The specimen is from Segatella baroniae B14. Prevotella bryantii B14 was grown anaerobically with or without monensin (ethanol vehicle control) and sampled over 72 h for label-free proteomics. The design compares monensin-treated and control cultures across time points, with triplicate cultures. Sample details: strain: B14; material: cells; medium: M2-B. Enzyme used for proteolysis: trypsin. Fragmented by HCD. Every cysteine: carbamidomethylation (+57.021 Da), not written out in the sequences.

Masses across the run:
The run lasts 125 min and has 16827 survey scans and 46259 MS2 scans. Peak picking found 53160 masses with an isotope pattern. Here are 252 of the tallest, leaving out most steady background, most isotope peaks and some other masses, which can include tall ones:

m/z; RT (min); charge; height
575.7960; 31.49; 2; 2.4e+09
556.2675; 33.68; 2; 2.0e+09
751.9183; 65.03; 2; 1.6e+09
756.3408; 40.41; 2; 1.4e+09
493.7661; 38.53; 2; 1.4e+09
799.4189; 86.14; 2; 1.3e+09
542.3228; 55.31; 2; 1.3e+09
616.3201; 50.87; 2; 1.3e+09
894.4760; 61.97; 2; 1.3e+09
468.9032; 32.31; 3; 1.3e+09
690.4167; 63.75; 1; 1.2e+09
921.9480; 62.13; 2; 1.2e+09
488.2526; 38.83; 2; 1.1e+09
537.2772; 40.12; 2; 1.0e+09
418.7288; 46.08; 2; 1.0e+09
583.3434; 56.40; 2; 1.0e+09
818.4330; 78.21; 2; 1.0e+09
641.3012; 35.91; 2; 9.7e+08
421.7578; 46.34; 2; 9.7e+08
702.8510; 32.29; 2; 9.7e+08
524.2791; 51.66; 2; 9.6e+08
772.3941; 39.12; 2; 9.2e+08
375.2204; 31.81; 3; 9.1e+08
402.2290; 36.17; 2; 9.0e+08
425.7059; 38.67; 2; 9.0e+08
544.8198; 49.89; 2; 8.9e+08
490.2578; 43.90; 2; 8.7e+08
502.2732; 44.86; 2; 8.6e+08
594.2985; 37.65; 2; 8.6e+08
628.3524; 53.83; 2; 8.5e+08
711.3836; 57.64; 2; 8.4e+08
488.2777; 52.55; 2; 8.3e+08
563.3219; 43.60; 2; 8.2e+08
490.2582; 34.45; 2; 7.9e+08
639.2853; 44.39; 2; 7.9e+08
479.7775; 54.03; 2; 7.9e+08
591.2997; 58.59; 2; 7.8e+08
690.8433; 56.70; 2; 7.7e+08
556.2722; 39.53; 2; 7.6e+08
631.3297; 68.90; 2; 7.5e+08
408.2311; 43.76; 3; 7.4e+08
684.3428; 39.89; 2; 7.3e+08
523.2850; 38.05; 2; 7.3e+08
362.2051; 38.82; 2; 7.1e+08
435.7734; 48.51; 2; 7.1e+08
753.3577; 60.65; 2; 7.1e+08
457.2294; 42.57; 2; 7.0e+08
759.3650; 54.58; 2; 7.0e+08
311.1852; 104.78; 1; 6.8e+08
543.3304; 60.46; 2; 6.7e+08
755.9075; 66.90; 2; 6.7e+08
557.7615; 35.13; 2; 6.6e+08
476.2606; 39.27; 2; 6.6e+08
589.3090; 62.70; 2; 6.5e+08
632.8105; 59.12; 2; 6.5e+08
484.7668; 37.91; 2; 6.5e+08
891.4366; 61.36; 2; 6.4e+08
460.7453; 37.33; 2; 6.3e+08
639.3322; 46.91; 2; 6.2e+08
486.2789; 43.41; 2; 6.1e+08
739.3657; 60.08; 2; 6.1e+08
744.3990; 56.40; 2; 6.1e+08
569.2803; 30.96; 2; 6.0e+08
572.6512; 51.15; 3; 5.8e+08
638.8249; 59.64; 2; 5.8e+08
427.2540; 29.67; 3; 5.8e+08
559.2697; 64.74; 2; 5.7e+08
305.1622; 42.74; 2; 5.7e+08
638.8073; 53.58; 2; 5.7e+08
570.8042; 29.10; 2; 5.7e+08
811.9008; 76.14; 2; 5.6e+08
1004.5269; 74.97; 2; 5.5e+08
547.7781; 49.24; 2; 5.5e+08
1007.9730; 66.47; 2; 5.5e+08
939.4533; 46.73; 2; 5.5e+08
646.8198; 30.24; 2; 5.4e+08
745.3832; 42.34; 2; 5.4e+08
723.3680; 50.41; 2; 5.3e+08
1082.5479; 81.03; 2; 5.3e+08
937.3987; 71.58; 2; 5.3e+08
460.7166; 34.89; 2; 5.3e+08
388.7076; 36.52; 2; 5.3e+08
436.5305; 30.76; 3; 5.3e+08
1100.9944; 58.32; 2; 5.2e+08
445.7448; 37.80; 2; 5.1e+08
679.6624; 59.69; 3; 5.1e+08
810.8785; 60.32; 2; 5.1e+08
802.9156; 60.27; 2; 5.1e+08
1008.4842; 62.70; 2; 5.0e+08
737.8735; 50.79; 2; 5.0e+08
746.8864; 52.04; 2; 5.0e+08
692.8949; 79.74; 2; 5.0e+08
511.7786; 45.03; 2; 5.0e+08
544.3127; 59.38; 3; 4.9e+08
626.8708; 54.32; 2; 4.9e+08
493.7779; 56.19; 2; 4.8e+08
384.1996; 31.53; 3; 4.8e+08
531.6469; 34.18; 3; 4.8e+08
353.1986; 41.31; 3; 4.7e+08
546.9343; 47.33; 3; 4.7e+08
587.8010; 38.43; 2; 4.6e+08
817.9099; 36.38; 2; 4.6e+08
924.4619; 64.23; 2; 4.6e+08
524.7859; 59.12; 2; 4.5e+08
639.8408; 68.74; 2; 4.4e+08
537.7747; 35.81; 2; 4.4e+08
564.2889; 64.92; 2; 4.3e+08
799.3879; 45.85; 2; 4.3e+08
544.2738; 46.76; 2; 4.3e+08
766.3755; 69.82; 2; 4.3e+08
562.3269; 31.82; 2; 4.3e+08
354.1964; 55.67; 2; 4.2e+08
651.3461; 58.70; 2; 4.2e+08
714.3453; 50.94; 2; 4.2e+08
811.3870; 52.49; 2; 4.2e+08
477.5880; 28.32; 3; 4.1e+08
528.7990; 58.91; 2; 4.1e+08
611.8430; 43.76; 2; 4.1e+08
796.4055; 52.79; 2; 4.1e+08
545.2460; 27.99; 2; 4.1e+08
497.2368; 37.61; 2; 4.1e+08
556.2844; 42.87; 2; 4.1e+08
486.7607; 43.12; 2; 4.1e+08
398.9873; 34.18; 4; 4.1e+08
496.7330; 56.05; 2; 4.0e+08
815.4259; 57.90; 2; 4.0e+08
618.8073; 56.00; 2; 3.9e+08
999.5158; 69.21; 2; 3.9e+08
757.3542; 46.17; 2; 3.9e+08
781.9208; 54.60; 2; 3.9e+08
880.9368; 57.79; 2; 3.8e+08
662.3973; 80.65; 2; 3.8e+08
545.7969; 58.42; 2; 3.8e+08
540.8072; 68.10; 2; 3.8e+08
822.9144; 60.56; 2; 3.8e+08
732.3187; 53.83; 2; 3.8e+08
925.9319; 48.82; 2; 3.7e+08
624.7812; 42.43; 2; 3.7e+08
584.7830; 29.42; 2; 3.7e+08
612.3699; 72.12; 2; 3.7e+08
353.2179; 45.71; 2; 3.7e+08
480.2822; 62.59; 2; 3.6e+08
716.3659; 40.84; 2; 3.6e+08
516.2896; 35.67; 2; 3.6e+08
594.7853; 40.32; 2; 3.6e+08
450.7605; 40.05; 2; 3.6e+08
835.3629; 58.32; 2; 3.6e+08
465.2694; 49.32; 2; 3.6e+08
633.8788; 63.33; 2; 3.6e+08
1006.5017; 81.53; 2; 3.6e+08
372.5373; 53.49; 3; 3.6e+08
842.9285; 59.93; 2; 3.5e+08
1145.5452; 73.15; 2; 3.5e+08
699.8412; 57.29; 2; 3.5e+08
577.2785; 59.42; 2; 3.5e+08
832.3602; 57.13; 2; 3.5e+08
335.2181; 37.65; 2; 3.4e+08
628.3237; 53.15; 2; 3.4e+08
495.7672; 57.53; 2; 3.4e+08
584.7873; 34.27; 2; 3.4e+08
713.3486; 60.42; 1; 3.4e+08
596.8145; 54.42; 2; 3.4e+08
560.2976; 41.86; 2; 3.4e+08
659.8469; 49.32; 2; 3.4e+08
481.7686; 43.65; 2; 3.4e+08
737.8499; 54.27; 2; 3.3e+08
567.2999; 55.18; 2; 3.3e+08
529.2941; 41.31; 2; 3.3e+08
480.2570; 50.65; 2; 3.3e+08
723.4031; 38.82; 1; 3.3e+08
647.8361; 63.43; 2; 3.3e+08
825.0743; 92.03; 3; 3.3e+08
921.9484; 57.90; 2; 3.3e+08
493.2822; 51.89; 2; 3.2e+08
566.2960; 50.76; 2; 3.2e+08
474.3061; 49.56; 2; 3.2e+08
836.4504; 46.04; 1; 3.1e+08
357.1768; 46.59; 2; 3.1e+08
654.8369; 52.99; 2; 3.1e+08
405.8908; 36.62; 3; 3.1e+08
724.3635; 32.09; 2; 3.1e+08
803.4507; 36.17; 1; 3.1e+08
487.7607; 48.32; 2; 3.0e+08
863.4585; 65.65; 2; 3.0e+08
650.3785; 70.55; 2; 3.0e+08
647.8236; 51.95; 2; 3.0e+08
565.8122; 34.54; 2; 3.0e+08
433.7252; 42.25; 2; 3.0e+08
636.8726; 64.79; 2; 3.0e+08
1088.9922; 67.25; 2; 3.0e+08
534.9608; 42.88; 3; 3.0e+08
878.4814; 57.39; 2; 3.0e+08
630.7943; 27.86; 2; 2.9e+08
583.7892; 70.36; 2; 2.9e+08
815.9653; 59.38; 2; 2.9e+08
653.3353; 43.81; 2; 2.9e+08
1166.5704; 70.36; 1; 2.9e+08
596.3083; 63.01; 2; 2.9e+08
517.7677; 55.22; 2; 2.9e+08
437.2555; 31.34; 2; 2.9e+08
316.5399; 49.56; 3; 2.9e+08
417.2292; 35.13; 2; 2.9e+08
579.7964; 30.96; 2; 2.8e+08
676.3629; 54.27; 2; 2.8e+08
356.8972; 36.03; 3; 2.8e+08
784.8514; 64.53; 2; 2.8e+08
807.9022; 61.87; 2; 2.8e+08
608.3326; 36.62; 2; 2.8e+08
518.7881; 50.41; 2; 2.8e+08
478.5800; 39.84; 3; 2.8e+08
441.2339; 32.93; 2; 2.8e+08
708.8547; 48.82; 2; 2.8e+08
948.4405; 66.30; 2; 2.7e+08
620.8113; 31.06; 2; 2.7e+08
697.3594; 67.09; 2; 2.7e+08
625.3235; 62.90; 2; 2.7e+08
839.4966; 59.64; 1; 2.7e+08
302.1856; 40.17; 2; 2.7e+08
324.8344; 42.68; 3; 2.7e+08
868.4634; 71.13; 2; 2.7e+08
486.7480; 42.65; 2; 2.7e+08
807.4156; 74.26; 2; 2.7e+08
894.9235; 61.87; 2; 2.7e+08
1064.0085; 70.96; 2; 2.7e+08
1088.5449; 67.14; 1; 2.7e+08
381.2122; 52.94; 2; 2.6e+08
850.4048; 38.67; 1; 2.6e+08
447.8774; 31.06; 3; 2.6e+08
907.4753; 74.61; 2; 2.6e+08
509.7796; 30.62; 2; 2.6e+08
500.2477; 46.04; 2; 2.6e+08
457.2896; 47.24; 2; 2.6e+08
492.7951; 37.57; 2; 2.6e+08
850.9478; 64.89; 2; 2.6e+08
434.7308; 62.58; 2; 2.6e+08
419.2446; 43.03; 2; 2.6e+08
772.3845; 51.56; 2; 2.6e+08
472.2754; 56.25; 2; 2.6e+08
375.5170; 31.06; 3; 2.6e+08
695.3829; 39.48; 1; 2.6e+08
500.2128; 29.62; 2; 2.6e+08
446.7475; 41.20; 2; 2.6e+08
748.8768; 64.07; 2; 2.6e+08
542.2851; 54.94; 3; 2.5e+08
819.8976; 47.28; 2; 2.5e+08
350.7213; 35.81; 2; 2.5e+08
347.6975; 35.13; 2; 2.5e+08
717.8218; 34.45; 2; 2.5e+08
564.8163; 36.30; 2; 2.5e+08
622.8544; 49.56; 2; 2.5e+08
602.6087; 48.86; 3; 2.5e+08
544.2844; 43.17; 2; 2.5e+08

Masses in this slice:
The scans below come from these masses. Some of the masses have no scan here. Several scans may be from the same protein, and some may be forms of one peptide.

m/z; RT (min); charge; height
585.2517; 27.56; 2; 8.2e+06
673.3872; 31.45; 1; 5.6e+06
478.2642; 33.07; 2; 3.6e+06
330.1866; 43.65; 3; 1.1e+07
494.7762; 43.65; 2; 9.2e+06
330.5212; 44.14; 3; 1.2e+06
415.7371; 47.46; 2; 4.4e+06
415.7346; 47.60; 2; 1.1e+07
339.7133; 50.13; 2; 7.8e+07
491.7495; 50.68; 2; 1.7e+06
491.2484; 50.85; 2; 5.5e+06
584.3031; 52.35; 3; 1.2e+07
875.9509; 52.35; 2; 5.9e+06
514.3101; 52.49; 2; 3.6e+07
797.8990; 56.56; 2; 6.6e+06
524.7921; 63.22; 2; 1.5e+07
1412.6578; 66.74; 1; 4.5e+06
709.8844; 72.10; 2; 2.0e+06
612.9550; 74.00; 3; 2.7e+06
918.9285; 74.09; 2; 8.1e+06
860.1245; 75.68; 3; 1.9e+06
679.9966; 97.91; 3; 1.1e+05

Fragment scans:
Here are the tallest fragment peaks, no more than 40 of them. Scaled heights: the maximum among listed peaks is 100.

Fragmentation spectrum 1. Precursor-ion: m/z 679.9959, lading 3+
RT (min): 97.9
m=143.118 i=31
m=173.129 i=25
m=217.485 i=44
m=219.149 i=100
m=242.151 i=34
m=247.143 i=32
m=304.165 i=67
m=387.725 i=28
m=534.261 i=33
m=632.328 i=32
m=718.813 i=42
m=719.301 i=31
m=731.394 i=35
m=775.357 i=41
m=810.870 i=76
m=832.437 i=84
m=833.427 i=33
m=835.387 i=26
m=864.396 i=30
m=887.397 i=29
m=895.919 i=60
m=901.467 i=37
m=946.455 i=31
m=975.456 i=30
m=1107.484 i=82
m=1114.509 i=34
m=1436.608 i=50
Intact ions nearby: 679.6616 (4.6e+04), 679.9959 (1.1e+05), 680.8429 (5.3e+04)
Ion assignments: -
Candidate: none found

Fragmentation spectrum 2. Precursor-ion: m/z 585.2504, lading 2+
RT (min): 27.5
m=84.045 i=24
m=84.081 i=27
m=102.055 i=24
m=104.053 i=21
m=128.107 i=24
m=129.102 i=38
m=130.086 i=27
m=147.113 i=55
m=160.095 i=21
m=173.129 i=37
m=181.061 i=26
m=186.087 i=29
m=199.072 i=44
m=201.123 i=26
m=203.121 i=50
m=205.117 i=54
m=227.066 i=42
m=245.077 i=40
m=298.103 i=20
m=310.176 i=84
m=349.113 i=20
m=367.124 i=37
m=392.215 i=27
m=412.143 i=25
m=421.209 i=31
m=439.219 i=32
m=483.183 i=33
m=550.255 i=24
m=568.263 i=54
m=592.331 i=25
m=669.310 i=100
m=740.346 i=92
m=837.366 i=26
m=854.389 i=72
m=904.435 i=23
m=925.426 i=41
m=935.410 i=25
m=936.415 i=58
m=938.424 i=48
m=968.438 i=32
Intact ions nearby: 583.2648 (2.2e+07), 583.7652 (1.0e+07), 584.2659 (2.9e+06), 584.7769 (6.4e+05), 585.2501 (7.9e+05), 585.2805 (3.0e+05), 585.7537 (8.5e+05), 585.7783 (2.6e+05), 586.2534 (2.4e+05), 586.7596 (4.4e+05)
Ion assignments:
y1 147.113
y2 310.176
y3 439.219
y4 568.263
y5 669.310
y6 740.346
y7 854.389
y8 925.426
b2 245.077
y1-H2O 129.102
y1-NH3 130.086
y3-H2O 421.209
y4-H2O 550.255
y7-NH3 837.366
b2-H2O 227.066
b3-H2O 298.103
b4-H2O 412.143
b5-H2O 483.183
a1 102.055
AN internal 186.087
E-H2O immonium 84.045
K-NH3 immonium 84.081
Candidate: EDANATEEYK
Match probability: 99%

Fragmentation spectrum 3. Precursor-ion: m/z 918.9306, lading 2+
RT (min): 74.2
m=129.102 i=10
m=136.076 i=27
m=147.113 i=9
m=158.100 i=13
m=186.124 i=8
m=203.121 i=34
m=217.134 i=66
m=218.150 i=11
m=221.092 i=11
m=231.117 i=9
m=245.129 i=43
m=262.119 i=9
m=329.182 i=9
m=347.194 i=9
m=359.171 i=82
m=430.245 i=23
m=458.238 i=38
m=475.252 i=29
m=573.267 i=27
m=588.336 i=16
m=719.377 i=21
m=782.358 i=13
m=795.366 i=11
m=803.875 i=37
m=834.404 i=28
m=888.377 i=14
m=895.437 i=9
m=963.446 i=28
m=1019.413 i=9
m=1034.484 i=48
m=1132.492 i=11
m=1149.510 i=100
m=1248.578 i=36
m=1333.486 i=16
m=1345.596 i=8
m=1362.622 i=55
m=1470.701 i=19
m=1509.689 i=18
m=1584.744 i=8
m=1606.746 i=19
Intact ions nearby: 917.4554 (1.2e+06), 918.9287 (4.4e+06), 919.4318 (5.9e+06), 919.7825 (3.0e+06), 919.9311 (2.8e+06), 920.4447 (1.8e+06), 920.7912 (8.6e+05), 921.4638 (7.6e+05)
Ion assignments:
y1 147.113
y2 218.150
y3 347.194
y4 475.252
y5 588.336
y6 719.377
y7 834.404
y8 963.446
y9 1034.484
y10 1149.510
y11 1248.578
y13 1509.689
y14 1606.746
y14++ 803.875
b2 231.117
y1-H2O 129.102
y3-H2O 329.182
y10-NH3 1132.492
y14-NH3++ 795.366
a2 203.121
PF-CO internal 217.134
PF internal 245.129
FN internal 262.119
PFN internal 359.171
VPFN internal 458.238
PFNVD internal 573.267
Candidate: MVPFNVDAEDMIQEAK
Match probability: 99%
Apparently also in the isolation window: YGITGTTEVLHNPSYEVLFEEETK (3+, m/z 919.44): b2 221.092, y6 782.358, y7 895.437, y12 1470.701, y13 1584.744

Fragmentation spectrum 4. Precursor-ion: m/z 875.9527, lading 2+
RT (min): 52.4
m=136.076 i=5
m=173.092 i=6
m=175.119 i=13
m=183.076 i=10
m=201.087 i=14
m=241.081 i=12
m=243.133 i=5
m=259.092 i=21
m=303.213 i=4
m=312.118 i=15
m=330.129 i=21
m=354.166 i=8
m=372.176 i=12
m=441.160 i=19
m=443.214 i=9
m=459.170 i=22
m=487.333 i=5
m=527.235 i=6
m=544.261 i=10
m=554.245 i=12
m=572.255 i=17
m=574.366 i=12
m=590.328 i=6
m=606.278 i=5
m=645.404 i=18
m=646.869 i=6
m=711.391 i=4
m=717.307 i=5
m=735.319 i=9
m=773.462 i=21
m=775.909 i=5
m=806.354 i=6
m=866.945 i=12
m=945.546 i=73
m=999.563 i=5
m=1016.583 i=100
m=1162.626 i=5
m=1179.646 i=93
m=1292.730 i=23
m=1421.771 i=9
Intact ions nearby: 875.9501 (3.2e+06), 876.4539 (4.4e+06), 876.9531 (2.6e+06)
Ion assignments:
y1 175.119
y2 303.213
y4 487.333
y5 574.366
y6 645.404
y7 773.462
y9 945.546
y10 1016.583
y11 1179.646
y11++ 590.328
y12 1292.730
y12++ 646.869
y13 1421.771
y13++ 711.391
y14++ 775.909
b2 201.087
b3 330.129
b4 459.170
b5 572.255
b6 735.319
b7 806.354
y10-NH3 999.563
y11-NH3 1162.626
b2-H2O 183.076
b3-H2O 312.118
b4-H2O 441.160
b5-H2O 554.245
b6-H2O 717.307
a2 173.092
a5 544.261
prec-H2O++ 866.945
EE-H2O internal 241.081
EL internal 243.133
EE internal 259.092
EEL-H2O internal 354.166
EEL internal 372.176
AEEL internal 443.214
Y immonium 136.076
Candidate: EAEELYAATQASALKR
Match probability: 99%

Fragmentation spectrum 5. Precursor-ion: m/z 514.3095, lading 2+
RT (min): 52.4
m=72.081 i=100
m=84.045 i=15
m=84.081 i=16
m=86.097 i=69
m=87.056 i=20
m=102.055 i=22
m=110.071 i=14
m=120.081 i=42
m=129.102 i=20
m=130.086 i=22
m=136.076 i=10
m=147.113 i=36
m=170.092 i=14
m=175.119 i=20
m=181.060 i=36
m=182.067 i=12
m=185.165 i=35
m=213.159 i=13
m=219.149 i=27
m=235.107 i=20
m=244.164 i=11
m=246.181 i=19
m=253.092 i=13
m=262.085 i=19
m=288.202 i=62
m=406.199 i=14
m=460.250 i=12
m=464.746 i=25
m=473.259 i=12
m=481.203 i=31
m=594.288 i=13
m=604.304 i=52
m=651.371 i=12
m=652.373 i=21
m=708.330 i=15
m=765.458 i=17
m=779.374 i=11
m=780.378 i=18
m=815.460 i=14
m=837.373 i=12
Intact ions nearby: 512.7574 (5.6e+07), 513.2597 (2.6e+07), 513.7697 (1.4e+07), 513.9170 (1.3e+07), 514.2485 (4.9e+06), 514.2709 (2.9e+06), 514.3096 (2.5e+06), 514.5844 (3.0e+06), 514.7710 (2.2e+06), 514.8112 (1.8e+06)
Ion assignments:
y1 147.113
y4 460.250
y7 815.460
b2 213.159
y1-H2O 129.102
y1-NH3 130.086
a2 185.165
V immonium 72.081
E-H2O immonium 84.045
K-NH3 immonium 84.081
L/I immonium 86.097
N immonium 87.056
E immonium 102.055
Candidate: IVELLNQAK
Match probability: 90%
Apparently also in the isolation window: HDLDLNEVGSGDIR (3+, m/z 513.92): y1 175.119, b2 253.092, y2 288.202, b4 481.203, b5 594.288, y6 604.304, b6 708.330, b7 837.373

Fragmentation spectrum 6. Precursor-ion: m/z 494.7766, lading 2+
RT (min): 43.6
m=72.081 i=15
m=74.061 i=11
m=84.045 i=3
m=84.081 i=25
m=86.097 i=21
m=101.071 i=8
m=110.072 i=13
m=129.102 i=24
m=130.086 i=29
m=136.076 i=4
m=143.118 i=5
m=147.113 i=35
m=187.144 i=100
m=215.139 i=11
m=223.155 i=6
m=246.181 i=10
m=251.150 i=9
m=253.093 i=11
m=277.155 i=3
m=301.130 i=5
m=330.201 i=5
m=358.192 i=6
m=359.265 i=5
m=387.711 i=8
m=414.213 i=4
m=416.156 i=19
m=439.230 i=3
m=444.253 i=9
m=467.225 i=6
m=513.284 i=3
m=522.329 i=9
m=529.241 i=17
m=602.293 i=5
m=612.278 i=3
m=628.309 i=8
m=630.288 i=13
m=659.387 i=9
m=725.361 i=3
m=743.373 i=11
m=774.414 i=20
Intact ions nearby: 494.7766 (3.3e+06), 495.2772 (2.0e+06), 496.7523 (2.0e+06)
Ion assignments:
y1 147.113
y2 246.181
y3 359.265
y4 522.329
y5 659.387
y5++ 330.201
y6 774.414
y6++ 387.711
y7++ 444.253
b2 215.139
b4 467.225
b5 630.288
b6 743.373
y1-H2O 129.102
y1-NH3 130.086
b5-H2O 612.278
b6-H2O 725.361
a1 74.061
a2 187.144
a4 439.230
a5 602.293
DH internal 253.093
YL internal 277.155
HY internal 301.130
HYL internal 414.213
DHY internal 416.156
HYLV internal 513.284
LDHY internal 529.241
V immonium 72.081
K-NH3 immonium 84.081
L/I immonium 86.097
H immonium 110.072
Y immonium 136.076
Candidate: TLDHYLVK
Match probability: 99%

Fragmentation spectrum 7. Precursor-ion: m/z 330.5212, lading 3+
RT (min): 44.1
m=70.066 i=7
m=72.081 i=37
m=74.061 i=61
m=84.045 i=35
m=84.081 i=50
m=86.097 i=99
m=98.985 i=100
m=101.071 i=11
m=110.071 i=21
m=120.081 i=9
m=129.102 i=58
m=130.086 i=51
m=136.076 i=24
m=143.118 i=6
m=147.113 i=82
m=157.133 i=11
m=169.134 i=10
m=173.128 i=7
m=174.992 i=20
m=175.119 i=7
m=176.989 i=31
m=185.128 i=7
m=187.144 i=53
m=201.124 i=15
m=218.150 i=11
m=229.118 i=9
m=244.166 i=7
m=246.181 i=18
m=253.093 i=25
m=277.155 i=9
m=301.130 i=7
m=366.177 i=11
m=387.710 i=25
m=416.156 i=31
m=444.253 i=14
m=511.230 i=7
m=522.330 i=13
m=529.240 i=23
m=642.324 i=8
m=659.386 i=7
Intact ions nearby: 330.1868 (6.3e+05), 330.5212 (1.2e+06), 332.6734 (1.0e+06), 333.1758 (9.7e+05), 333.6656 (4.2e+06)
Ion assignments:
y1 147.113
y1++ 74.061
y2 246.181
y4 522.330
y5 659.386
y6++ 387.710
y7++ 444.253
y1-H2O 129.102
y1-NH3 130.086
a2 187.144
LD-CO internal 201.124
LD internal 229.118
DH internal 253.093
YL internal 277.155
HY internal 301.130
LDH internal 366.177
DHY internal 416.156
LDHY internal 529.240
V immonium 72.081
K-NH3 immonium 84.081
L/I immonium 86.097
H immonium 110.071
Y immonium 136.076
Candidate: TLDHYLVK as its M+1 isotope
Match probability: 99%

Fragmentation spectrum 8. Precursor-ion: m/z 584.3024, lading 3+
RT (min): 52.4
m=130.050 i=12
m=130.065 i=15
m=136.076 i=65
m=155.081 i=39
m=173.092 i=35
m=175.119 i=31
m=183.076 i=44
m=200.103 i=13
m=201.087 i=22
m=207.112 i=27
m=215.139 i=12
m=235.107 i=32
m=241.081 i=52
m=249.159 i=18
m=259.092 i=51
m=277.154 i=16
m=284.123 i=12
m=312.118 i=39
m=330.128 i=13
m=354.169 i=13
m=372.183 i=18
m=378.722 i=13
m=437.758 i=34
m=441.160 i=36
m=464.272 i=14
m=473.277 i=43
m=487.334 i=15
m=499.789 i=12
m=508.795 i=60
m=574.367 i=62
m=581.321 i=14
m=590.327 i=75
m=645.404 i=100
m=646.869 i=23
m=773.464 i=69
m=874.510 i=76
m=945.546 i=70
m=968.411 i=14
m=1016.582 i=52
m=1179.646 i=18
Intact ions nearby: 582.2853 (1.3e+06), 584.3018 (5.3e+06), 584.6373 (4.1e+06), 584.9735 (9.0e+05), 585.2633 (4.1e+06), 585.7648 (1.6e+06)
Same neutral mass as scan 4, in a different charge state and at about the same time. The peaks in common include that scan's y5, y6, y7, y9, y10, y11, y11++ and y12++.
Ion assignments:
y1 175.119
y4 487.334
y5 574.367
y6 645.404
y7 773.464
y8 874.510
y8++ 437.758
y9 945.546
y9++ 473.277
y10 1016.582
y10++ 508.795
y11 1179.646
y11++ 590.327
y12++ 646.869
b2 201.087
b3 330.128
y7-NH3++ 378.722
y9-H2O++ 464.272
y10-H2O++ 499.789
y11-H2O++ 581.321
b2-H2O 183.076
b3-H2O 312.118
b4-H2O 441.160
a2 173.092
QA internal 200.103
YA-CO internal 207.112
YA internal 235.107
EE-H2O internal 241.081
LY-CO internal 249.159
EE internal 259.092
LY internal 277.154
Y immonium 136.076
Candidate: EAEELYAATQASALKR
Match probability: 99%

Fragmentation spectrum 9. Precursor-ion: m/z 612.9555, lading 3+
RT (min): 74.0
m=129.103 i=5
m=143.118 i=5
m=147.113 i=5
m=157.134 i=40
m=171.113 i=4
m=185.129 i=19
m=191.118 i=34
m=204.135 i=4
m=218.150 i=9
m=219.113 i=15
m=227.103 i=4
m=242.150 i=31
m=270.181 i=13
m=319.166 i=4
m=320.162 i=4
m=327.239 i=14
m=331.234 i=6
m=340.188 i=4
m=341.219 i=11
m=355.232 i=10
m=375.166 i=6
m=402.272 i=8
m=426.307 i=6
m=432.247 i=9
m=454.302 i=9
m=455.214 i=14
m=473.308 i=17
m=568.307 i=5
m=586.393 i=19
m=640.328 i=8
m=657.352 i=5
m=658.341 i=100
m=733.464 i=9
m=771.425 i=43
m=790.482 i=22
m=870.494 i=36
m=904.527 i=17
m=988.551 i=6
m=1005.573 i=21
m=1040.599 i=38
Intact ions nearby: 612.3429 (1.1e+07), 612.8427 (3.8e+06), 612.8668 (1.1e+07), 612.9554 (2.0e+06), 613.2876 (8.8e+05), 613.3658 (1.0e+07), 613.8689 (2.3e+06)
Ion assignments:
y1 147.113
y2 218.150
y1-H2O 129.103
Candidate: MVPFNVDAEDMIQEAK
Match probability: 60%
Alternative assignments: something unlisted (40%)
Apparently also in the isolation window: AFTNGFIAALAK (2+, m/z 612.34): b2 219.113, b3 320.162, y3 331.234, y4 402.272, y5 473.308, y6 586.393, y7 733.464, y8 790.482, y9 904.527, y10 1005.573

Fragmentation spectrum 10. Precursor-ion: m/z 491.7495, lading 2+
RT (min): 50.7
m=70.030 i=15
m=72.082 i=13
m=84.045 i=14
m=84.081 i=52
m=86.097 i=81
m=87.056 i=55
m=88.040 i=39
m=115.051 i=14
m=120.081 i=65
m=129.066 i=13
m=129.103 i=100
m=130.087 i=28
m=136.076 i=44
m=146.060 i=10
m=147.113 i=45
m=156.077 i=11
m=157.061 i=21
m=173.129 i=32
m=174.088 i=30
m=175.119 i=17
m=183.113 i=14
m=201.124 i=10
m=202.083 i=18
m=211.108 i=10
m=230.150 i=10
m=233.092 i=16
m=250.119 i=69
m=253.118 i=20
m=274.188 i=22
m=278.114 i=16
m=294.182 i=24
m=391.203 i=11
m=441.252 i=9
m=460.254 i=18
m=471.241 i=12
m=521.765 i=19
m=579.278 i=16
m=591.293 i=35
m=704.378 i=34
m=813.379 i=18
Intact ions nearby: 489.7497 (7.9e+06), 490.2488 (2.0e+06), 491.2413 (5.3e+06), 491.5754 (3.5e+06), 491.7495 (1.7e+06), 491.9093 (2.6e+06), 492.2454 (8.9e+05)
Ion assignments:
y1 175.119
y2 274.188
y4 460.254
y5 591.293
y6 704.378
b2 278.114
b3 391.203
a1 87.056
a2 250.119
V immonium 72.082
E-H2O immonium 84.045
L/I immonium 86.097
Y immonium 136.076
Candidate: NYLMGEVR as its M+1 isotope
Match probability: 90%

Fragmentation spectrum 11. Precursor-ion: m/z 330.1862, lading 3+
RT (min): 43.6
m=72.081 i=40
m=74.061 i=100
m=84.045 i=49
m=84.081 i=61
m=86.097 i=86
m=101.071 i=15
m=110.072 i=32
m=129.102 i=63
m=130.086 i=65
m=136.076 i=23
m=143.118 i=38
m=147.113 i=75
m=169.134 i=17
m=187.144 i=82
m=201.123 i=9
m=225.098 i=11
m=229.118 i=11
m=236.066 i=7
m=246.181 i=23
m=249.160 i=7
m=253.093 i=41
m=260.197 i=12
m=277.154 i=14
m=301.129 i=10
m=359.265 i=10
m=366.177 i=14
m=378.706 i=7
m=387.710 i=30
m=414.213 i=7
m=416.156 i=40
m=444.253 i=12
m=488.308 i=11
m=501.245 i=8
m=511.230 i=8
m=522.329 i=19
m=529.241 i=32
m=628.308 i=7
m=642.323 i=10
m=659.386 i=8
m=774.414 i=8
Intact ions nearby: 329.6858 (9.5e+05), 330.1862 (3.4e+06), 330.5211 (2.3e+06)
Same neutral mass as scan 6, in a different charge state and at about the same time. The peaks in common include that scan's y1, y2, y3, y4, y5, y6, y6++ and y7++.
Ion assignments:
y1 147.113
y1++ 74.061
y2 246.181
y3 359.265
y4 522.329
y5 659.386
y6 774.414
y6++ 387.710
y7++ 444.253
y1-H2O 129.102
y1-NH3 130.086
y6-H2O++ 378.706
a2 187.144
LD-CO internal 201.123
DH-CO internal 225.098
LD internal 229.118
YL-CO internal 249.160
DH internal 253.093
YL internal 277.154
HY internal 301.129
LDH internal 366.177
HYL internal 414.213
DHY internal 416.156
LDHY internal 529.241
V immonium 72.081
K-NH3 immonium 84.081
L/I immonium 86.097
H immonium 110.072
Y immonium 136.076
Candidate: TLDHYLVK
Match probability: 99%

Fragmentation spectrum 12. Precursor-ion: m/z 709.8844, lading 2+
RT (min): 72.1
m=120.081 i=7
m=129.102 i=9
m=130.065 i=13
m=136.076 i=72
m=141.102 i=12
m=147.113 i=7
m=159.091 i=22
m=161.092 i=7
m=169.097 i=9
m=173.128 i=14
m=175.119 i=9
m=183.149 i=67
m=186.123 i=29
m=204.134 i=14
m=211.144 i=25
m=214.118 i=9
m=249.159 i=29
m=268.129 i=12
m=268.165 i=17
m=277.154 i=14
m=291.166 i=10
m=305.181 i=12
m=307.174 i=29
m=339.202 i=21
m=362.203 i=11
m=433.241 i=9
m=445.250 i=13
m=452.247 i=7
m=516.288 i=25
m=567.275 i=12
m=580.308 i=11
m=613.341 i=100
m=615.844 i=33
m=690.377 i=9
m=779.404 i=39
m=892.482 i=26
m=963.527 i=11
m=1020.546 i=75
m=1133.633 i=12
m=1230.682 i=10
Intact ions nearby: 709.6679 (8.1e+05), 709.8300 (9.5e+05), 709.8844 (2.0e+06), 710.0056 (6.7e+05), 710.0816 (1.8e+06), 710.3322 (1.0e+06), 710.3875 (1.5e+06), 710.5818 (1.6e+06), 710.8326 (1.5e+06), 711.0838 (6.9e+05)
Ion assignments:
y1 147.113
y2 204.134
y3 291.166
y4 362.203
y5 433.241
y6 580.308
y8 779.404
y9 892.482
y10 963.527
y11 1020.546
y12 1133.633
y13 1230.682
y13++ 615.844
y1-H2O 129.102
y2-H2O 186.123
b3-H2O 268.129
a2 161.092
PIG internal 268.165
PIGA internal 339.202
F immonium 120.081
Candidate: STPIGAIAQFAASGK
Match probability: 99%

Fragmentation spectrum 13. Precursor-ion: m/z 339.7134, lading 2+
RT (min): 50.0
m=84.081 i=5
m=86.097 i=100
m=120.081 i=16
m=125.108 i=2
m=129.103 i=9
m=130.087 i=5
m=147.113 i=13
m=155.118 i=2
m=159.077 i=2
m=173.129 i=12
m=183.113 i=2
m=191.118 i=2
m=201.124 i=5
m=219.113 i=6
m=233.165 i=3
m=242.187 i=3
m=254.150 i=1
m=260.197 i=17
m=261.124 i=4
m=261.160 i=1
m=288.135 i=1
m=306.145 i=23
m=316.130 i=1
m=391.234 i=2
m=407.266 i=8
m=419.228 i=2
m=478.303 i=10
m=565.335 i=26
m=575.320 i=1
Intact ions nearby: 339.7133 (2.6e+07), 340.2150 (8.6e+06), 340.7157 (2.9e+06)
Ion assignments: -
Candidate: not identified

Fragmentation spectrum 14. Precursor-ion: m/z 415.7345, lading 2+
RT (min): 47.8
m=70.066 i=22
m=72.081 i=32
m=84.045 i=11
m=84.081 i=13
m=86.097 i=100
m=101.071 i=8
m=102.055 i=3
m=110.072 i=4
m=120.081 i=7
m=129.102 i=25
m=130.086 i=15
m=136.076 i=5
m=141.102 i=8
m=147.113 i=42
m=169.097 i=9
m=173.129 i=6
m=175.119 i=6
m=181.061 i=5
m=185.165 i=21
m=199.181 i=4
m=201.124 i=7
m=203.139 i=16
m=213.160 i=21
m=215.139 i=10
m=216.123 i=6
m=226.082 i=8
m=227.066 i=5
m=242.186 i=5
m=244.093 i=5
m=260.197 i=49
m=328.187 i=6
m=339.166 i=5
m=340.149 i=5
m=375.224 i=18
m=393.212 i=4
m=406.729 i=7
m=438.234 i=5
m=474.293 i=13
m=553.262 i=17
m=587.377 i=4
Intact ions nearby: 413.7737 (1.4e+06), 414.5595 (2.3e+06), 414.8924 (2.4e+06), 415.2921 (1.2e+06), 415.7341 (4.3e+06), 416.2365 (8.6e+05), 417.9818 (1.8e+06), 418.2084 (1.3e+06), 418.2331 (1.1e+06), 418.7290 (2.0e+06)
Ion assignments:
y1 147.113
y2 260.197
y3 375.224
y4 474.293
y5 587.377
b2 244.093
y1-H2O 129.102
y1-NH3 130.086
y2-H2O 242.186
b2-H2O 226.082
b2-NH3 227.066
b3-H2O 339.166
b3-NH3 340.149
b4-H2O 438.234
b5-H2O 553.262
a1 101.071
prec-H2O++ 406.729
LV-CO internal 185.165
LV internal 213.160
DLV internal 328.187
V immonium 72.081
Q-NH3 immonium 84.045
K-NH3 immonium 84.081
L/I immonium 86.097
Candidate: QDLVDIK
Match probability: 99%

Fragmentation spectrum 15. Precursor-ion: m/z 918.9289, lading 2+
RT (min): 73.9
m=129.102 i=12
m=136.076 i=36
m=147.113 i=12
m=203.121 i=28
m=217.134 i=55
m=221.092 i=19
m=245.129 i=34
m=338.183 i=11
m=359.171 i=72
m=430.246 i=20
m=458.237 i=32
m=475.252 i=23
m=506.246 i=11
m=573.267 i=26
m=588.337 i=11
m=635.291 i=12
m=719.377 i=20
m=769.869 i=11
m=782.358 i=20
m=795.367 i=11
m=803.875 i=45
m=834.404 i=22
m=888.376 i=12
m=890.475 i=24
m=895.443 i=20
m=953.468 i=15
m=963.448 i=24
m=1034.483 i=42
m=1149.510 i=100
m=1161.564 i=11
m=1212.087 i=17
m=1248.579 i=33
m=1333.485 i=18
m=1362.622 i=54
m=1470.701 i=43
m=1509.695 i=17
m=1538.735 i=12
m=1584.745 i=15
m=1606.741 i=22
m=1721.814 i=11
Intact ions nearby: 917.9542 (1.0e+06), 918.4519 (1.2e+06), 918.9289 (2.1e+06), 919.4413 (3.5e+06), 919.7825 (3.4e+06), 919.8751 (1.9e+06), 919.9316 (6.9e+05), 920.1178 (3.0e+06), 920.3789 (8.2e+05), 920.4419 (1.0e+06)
Same precursor as scan 3 and at about the same time. Recurring here: that scan's y7, y8, y9, y10, y11, y13, y14 and y14++.
Ion assignments:
y1 147.113
y4 475.252
y5 588.337
y6 719.377
y7 834.404
y8 963.448
y9 1034.483
y10 1149.510
y11 1248.579
y13 1509.695
y14 1606.741
y14++ 803.875
y1-H2O 129.102
y14-NH3++ 795.367
a2 203.121
PF-CO internal 217.134
PF internal 245.129
PFN internal 359.171
VPFN internal 458.237
PFNVD internal 573.267
Candidate: MVPFNVDAEDMIQEAK
Match probability: 99%
Apparently also in the isolation window: YGITGTTEVLHNPSYEVLFEEETK (3+, m/z 919.44): b2 221.092, y4 506.246, y5 635.291, y6 782.358, y7 895.443, y12 1470.701, y13 1584.745, y14 1721.814

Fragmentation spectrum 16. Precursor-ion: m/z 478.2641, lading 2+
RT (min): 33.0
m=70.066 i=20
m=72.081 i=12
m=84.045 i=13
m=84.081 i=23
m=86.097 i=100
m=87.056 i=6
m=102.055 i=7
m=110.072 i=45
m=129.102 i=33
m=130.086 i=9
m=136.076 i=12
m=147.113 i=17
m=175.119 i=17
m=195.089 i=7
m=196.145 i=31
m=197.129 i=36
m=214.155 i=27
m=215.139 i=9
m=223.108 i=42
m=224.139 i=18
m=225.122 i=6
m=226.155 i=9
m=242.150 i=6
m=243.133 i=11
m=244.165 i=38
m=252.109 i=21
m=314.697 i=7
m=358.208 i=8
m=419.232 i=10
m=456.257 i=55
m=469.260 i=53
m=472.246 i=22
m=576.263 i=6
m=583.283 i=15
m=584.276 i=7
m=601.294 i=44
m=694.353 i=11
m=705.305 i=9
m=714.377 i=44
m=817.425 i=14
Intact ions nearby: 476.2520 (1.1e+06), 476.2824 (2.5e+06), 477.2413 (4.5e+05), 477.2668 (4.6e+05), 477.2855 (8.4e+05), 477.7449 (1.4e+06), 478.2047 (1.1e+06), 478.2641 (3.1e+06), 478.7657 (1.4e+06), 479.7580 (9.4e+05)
Ion assignments:
y1 147.113
y2 244.165
y3 358.208
y5 601.294
y6 714.377
b2 242.150
y1-H2O 129.102
y1-NH3 130.086
y2-H2O 226.155
y5-H2O 583.283
b2-H2O 224.139
b2-NH3 225.122
b6-H2O 694.353
a2 214.155
prec-H2O++ 469.260
LE-CO internal 215.139
LE internal 243.133
P immonium 70.066
E-H2O immonium 84.045
K-NH3 immonium 84.081
L/I immonium 86.097
N immonium 87.056
E immonium 102.055
Candidate: QLLENNPK
Match probability: 99%

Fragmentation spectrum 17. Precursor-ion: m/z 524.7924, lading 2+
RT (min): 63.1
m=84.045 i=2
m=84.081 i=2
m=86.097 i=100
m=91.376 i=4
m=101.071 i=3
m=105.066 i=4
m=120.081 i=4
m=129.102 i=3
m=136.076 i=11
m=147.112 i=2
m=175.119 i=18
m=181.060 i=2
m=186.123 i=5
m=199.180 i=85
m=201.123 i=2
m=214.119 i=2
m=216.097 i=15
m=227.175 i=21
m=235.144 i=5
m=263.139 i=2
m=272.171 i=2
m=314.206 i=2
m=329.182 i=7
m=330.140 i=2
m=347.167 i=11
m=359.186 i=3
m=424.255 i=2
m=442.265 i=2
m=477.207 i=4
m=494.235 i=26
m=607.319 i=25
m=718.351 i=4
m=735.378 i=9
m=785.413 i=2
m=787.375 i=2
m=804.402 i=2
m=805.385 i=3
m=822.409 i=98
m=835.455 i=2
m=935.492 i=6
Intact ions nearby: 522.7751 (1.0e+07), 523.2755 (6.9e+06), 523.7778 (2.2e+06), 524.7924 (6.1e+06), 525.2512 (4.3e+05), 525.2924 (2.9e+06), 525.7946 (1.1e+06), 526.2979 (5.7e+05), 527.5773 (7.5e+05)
Ion assignments:
y1 175.119
y3 347.167
y4 494.235
y5 607.319
y6 735.378
y7 822.409
y8 935.492
b2 227.175
b3 314.206
b4 442.265
y3-NH3 330.140
y4-NH3 477.207
y6-NH3 718.351
y6-H2O++ 359.186
y7-H2O 804.402
y7-NH3 805.385
b4-H2O 424.255
a2 199.180
IS internal 201.123
SQ internal 216.097
ISQ internal 329.182
Q-NH3 immonium 84.045
L/I immonium 86.097
Q immonium 101.071
F immonium 120.081
Candidate: LISQLFGDR
Match probability: 99%

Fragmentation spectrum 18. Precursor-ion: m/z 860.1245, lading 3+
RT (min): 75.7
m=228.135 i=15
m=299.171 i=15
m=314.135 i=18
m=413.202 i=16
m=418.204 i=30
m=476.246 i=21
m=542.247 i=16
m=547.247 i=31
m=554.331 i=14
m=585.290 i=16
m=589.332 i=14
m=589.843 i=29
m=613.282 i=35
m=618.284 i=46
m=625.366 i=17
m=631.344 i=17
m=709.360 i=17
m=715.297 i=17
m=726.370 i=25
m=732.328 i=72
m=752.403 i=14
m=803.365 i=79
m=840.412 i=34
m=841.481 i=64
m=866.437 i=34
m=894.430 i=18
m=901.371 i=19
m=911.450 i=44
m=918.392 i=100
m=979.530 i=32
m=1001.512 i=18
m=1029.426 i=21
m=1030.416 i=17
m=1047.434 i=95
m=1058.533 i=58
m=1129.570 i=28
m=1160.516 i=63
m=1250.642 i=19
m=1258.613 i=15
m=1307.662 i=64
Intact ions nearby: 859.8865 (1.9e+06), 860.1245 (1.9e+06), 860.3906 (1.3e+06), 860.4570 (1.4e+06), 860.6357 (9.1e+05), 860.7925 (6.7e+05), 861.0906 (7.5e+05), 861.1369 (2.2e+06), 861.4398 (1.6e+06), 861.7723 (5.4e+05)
Ion assignments:
y5 631.344
y7 841.481
y8 1001.512
y9 1058.533
y10 1129.570
y11 1258.613
b6 585.290
b11++ 554.331
b12++ 589.843
b13++ 625.366
b16-NH3++ 752.403
Candidate: EAAAELKPLIAAAAEAGCPINQELK
Match probability: 90%

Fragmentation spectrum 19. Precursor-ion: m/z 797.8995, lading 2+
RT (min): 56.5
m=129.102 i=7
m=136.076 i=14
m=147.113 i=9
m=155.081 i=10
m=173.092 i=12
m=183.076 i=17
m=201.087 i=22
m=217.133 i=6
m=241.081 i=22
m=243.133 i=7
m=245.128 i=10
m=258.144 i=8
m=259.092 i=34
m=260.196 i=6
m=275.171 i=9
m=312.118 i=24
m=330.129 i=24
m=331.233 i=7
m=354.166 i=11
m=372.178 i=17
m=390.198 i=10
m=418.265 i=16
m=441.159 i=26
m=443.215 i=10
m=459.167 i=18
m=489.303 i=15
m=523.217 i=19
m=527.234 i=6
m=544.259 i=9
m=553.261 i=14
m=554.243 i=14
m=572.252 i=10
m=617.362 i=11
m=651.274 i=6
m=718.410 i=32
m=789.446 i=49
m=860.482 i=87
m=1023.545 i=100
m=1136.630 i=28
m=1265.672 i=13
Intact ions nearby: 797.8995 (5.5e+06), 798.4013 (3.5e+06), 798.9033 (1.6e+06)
Compared with scan 8, this peptide measures about 156.10 Da lighter. Shared peaks include that scan's b2 and b3. Moved by the same mass: that scan's y4 to 331.233 (y3 here), y5 to 418.265 (y4 here), y6 to 489.303 (y5 here), y7 to 617.362 (y6 here), y8 to 718.410 (y7 here).
Ion assignments:
y1 147.113
y2 260.196
y3 331.233
y4 418.265
y5 489.303
y6 617.362
y7 718.410
y8 789.446
y9 860.482
y10 1023.545
y11 1136.630
y12 1265.672
b2 201.087
b3 330.129
b4 459.167
b5 572.252
y1-H2O 129.102
b2-H2O 183.076
b3-H2O 312.118
b4-H2O 441.159
b5-H2O 554.243
a2 173.092
a5 544.259
EE-H2O internal 241.081
EL internal 243.133
EE internal 259.092
EEL-H2O internal 354.166
EEL internal 372.178
AEEL internal 443.215
Y immonium 136.076
Candidate: EAEELYAATQASALK
Match probability: 99%

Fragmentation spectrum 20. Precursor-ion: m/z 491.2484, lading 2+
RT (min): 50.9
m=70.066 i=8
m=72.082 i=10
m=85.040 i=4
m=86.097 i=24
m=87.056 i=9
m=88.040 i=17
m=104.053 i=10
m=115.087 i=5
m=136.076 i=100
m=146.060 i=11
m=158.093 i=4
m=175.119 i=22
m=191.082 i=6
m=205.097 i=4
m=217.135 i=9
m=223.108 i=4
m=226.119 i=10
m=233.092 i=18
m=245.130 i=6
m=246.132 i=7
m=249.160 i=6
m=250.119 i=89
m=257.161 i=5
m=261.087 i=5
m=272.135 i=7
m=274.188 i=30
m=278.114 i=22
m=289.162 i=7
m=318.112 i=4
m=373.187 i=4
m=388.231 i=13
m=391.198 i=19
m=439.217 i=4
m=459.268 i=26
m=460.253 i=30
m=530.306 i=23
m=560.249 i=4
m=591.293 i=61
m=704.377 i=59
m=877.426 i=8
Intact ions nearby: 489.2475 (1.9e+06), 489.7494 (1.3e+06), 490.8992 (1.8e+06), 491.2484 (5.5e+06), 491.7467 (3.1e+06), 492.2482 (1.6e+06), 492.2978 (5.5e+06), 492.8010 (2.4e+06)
Ion assignments:
y1 175.119
y2 274.188
y4 460.253
y5 591.293
y6 704.377
b2 278.114
b3 391.198
y1-NH3 158.093
y2-NH3 257.161
b2-NH3 261.087
b3-H2O 373.187
a1 87.056
a2 250.119
MGE internal 318.112
V immonium 72.082
L/I immonium 86.097
M immonium 104.053
Y immonium 136.076
Candidate: NYLMGEVR
Match probability: 90%
Apparently also in the isolation window: NPQGYMSYAAVNR (3+, m/z 490.90): y2 289.162, y3 388.231, y4 459.268, y5 530.306, b5 560.249

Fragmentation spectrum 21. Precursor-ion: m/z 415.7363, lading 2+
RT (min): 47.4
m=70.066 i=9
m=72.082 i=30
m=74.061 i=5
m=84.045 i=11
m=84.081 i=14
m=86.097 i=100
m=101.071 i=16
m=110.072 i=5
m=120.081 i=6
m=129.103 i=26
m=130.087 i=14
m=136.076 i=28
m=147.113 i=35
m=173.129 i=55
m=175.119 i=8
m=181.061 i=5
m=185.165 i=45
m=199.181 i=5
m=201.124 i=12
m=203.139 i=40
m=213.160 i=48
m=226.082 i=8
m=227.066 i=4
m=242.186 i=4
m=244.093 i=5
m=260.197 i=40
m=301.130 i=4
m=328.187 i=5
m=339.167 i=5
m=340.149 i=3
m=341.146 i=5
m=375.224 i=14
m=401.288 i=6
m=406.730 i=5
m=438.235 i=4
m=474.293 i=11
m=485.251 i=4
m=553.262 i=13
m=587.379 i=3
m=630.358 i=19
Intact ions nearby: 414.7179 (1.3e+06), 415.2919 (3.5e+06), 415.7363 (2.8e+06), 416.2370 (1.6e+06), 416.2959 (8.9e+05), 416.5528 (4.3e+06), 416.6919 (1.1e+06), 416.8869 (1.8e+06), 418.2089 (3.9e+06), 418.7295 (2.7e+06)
Same precursor as scan 14 and at about the same time. Shared peaks include scan 14's b2, y1, y2, y3, y4 and y5.
Ion assignments:
y1 147.113
y2 260.197
y3 375.224
y4 474.293
y5 587.379
b2 244.093
y1-H2O 129.103
y1-NH3 130.087
y2-H2O 242.186
b2-H2O 226.082
b2-NH3 227.066
b3-H2O 339.167
b3-NH3 340.149
b4-H2O 438.235
b5-H2O 553.262
a1 101.071
prec-H2O++ 406.730
LV-CO internal 185.165
LV internal 213.160
DLV internal 328.187
V immonium 72.082
Q-NH3 immonium 84.045
K-NH3 immonium 84.081
L/I immonium 86.097
Candidate: QDLVDIK
Match probability: 99%

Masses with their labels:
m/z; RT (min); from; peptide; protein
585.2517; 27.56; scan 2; EDANATEEYK; nifJ
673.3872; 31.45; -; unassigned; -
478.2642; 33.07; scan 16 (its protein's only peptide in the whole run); QLLENNPK; Cobalamin synthesis protein/P47K family protein (D8DV51) (rests on one peptide)
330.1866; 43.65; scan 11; TLDHYLVK; nifJ
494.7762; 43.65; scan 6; TLDHYLVK; nifJ
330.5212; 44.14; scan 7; TLDHYLVK as its M+1 isotope; nifJ
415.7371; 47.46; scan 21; QDLVDIK; nifJ
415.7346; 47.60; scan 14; QDLVDIK; nifJ
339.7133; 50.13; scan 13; unassigned; -
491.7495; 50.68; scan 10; NYLMGEVR as its M+1 isotope; nifJ
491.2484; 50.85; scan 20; NYLMGEVR; nifJ
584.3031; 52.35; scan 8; EAEELYAATQASALKR; nifJ
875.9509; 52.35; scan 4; EAEELYAATQASALKR; nifJ
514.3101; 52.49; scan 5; IVELLNQAK; nifJ
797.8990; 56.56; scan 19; EAEELYAATQASALK; nifJ
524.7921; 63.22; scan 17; LISQLFGDR; nifJ
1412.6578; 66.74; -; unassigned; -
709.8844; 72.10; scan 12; STPIGAIAQFAASGK; nifJ
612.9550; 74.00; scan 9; MVPFNVDAEDMIQEAK (uncertain); nifJ, if the peptide is right
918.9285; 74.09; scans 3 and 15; MVPFNVDAEDMIQEAK; nifJ
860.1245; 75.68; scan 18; EAAAELKPLIAAAAEAGCPINQELK; nifJ
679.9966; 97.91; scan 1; unassigned; -

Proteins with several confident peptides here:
- Scans 2, 3, 4, 5, 6, 7, 8, 10, 11, 12, 14, 15, 17, 18, 19, 20 and 21: 11 peptides of Pyruvate:ferredoxin (Flavodoxin) oxidoreductase (nifJ, D8DWJ0, Segatella baroniae). These scans cover residues 768-783, 796-802, 832-840, 899-917, 935-967, 1017-1031, 1149-1156 and 1167-1182 of its 1196 residues. Scan 9 may belong here too.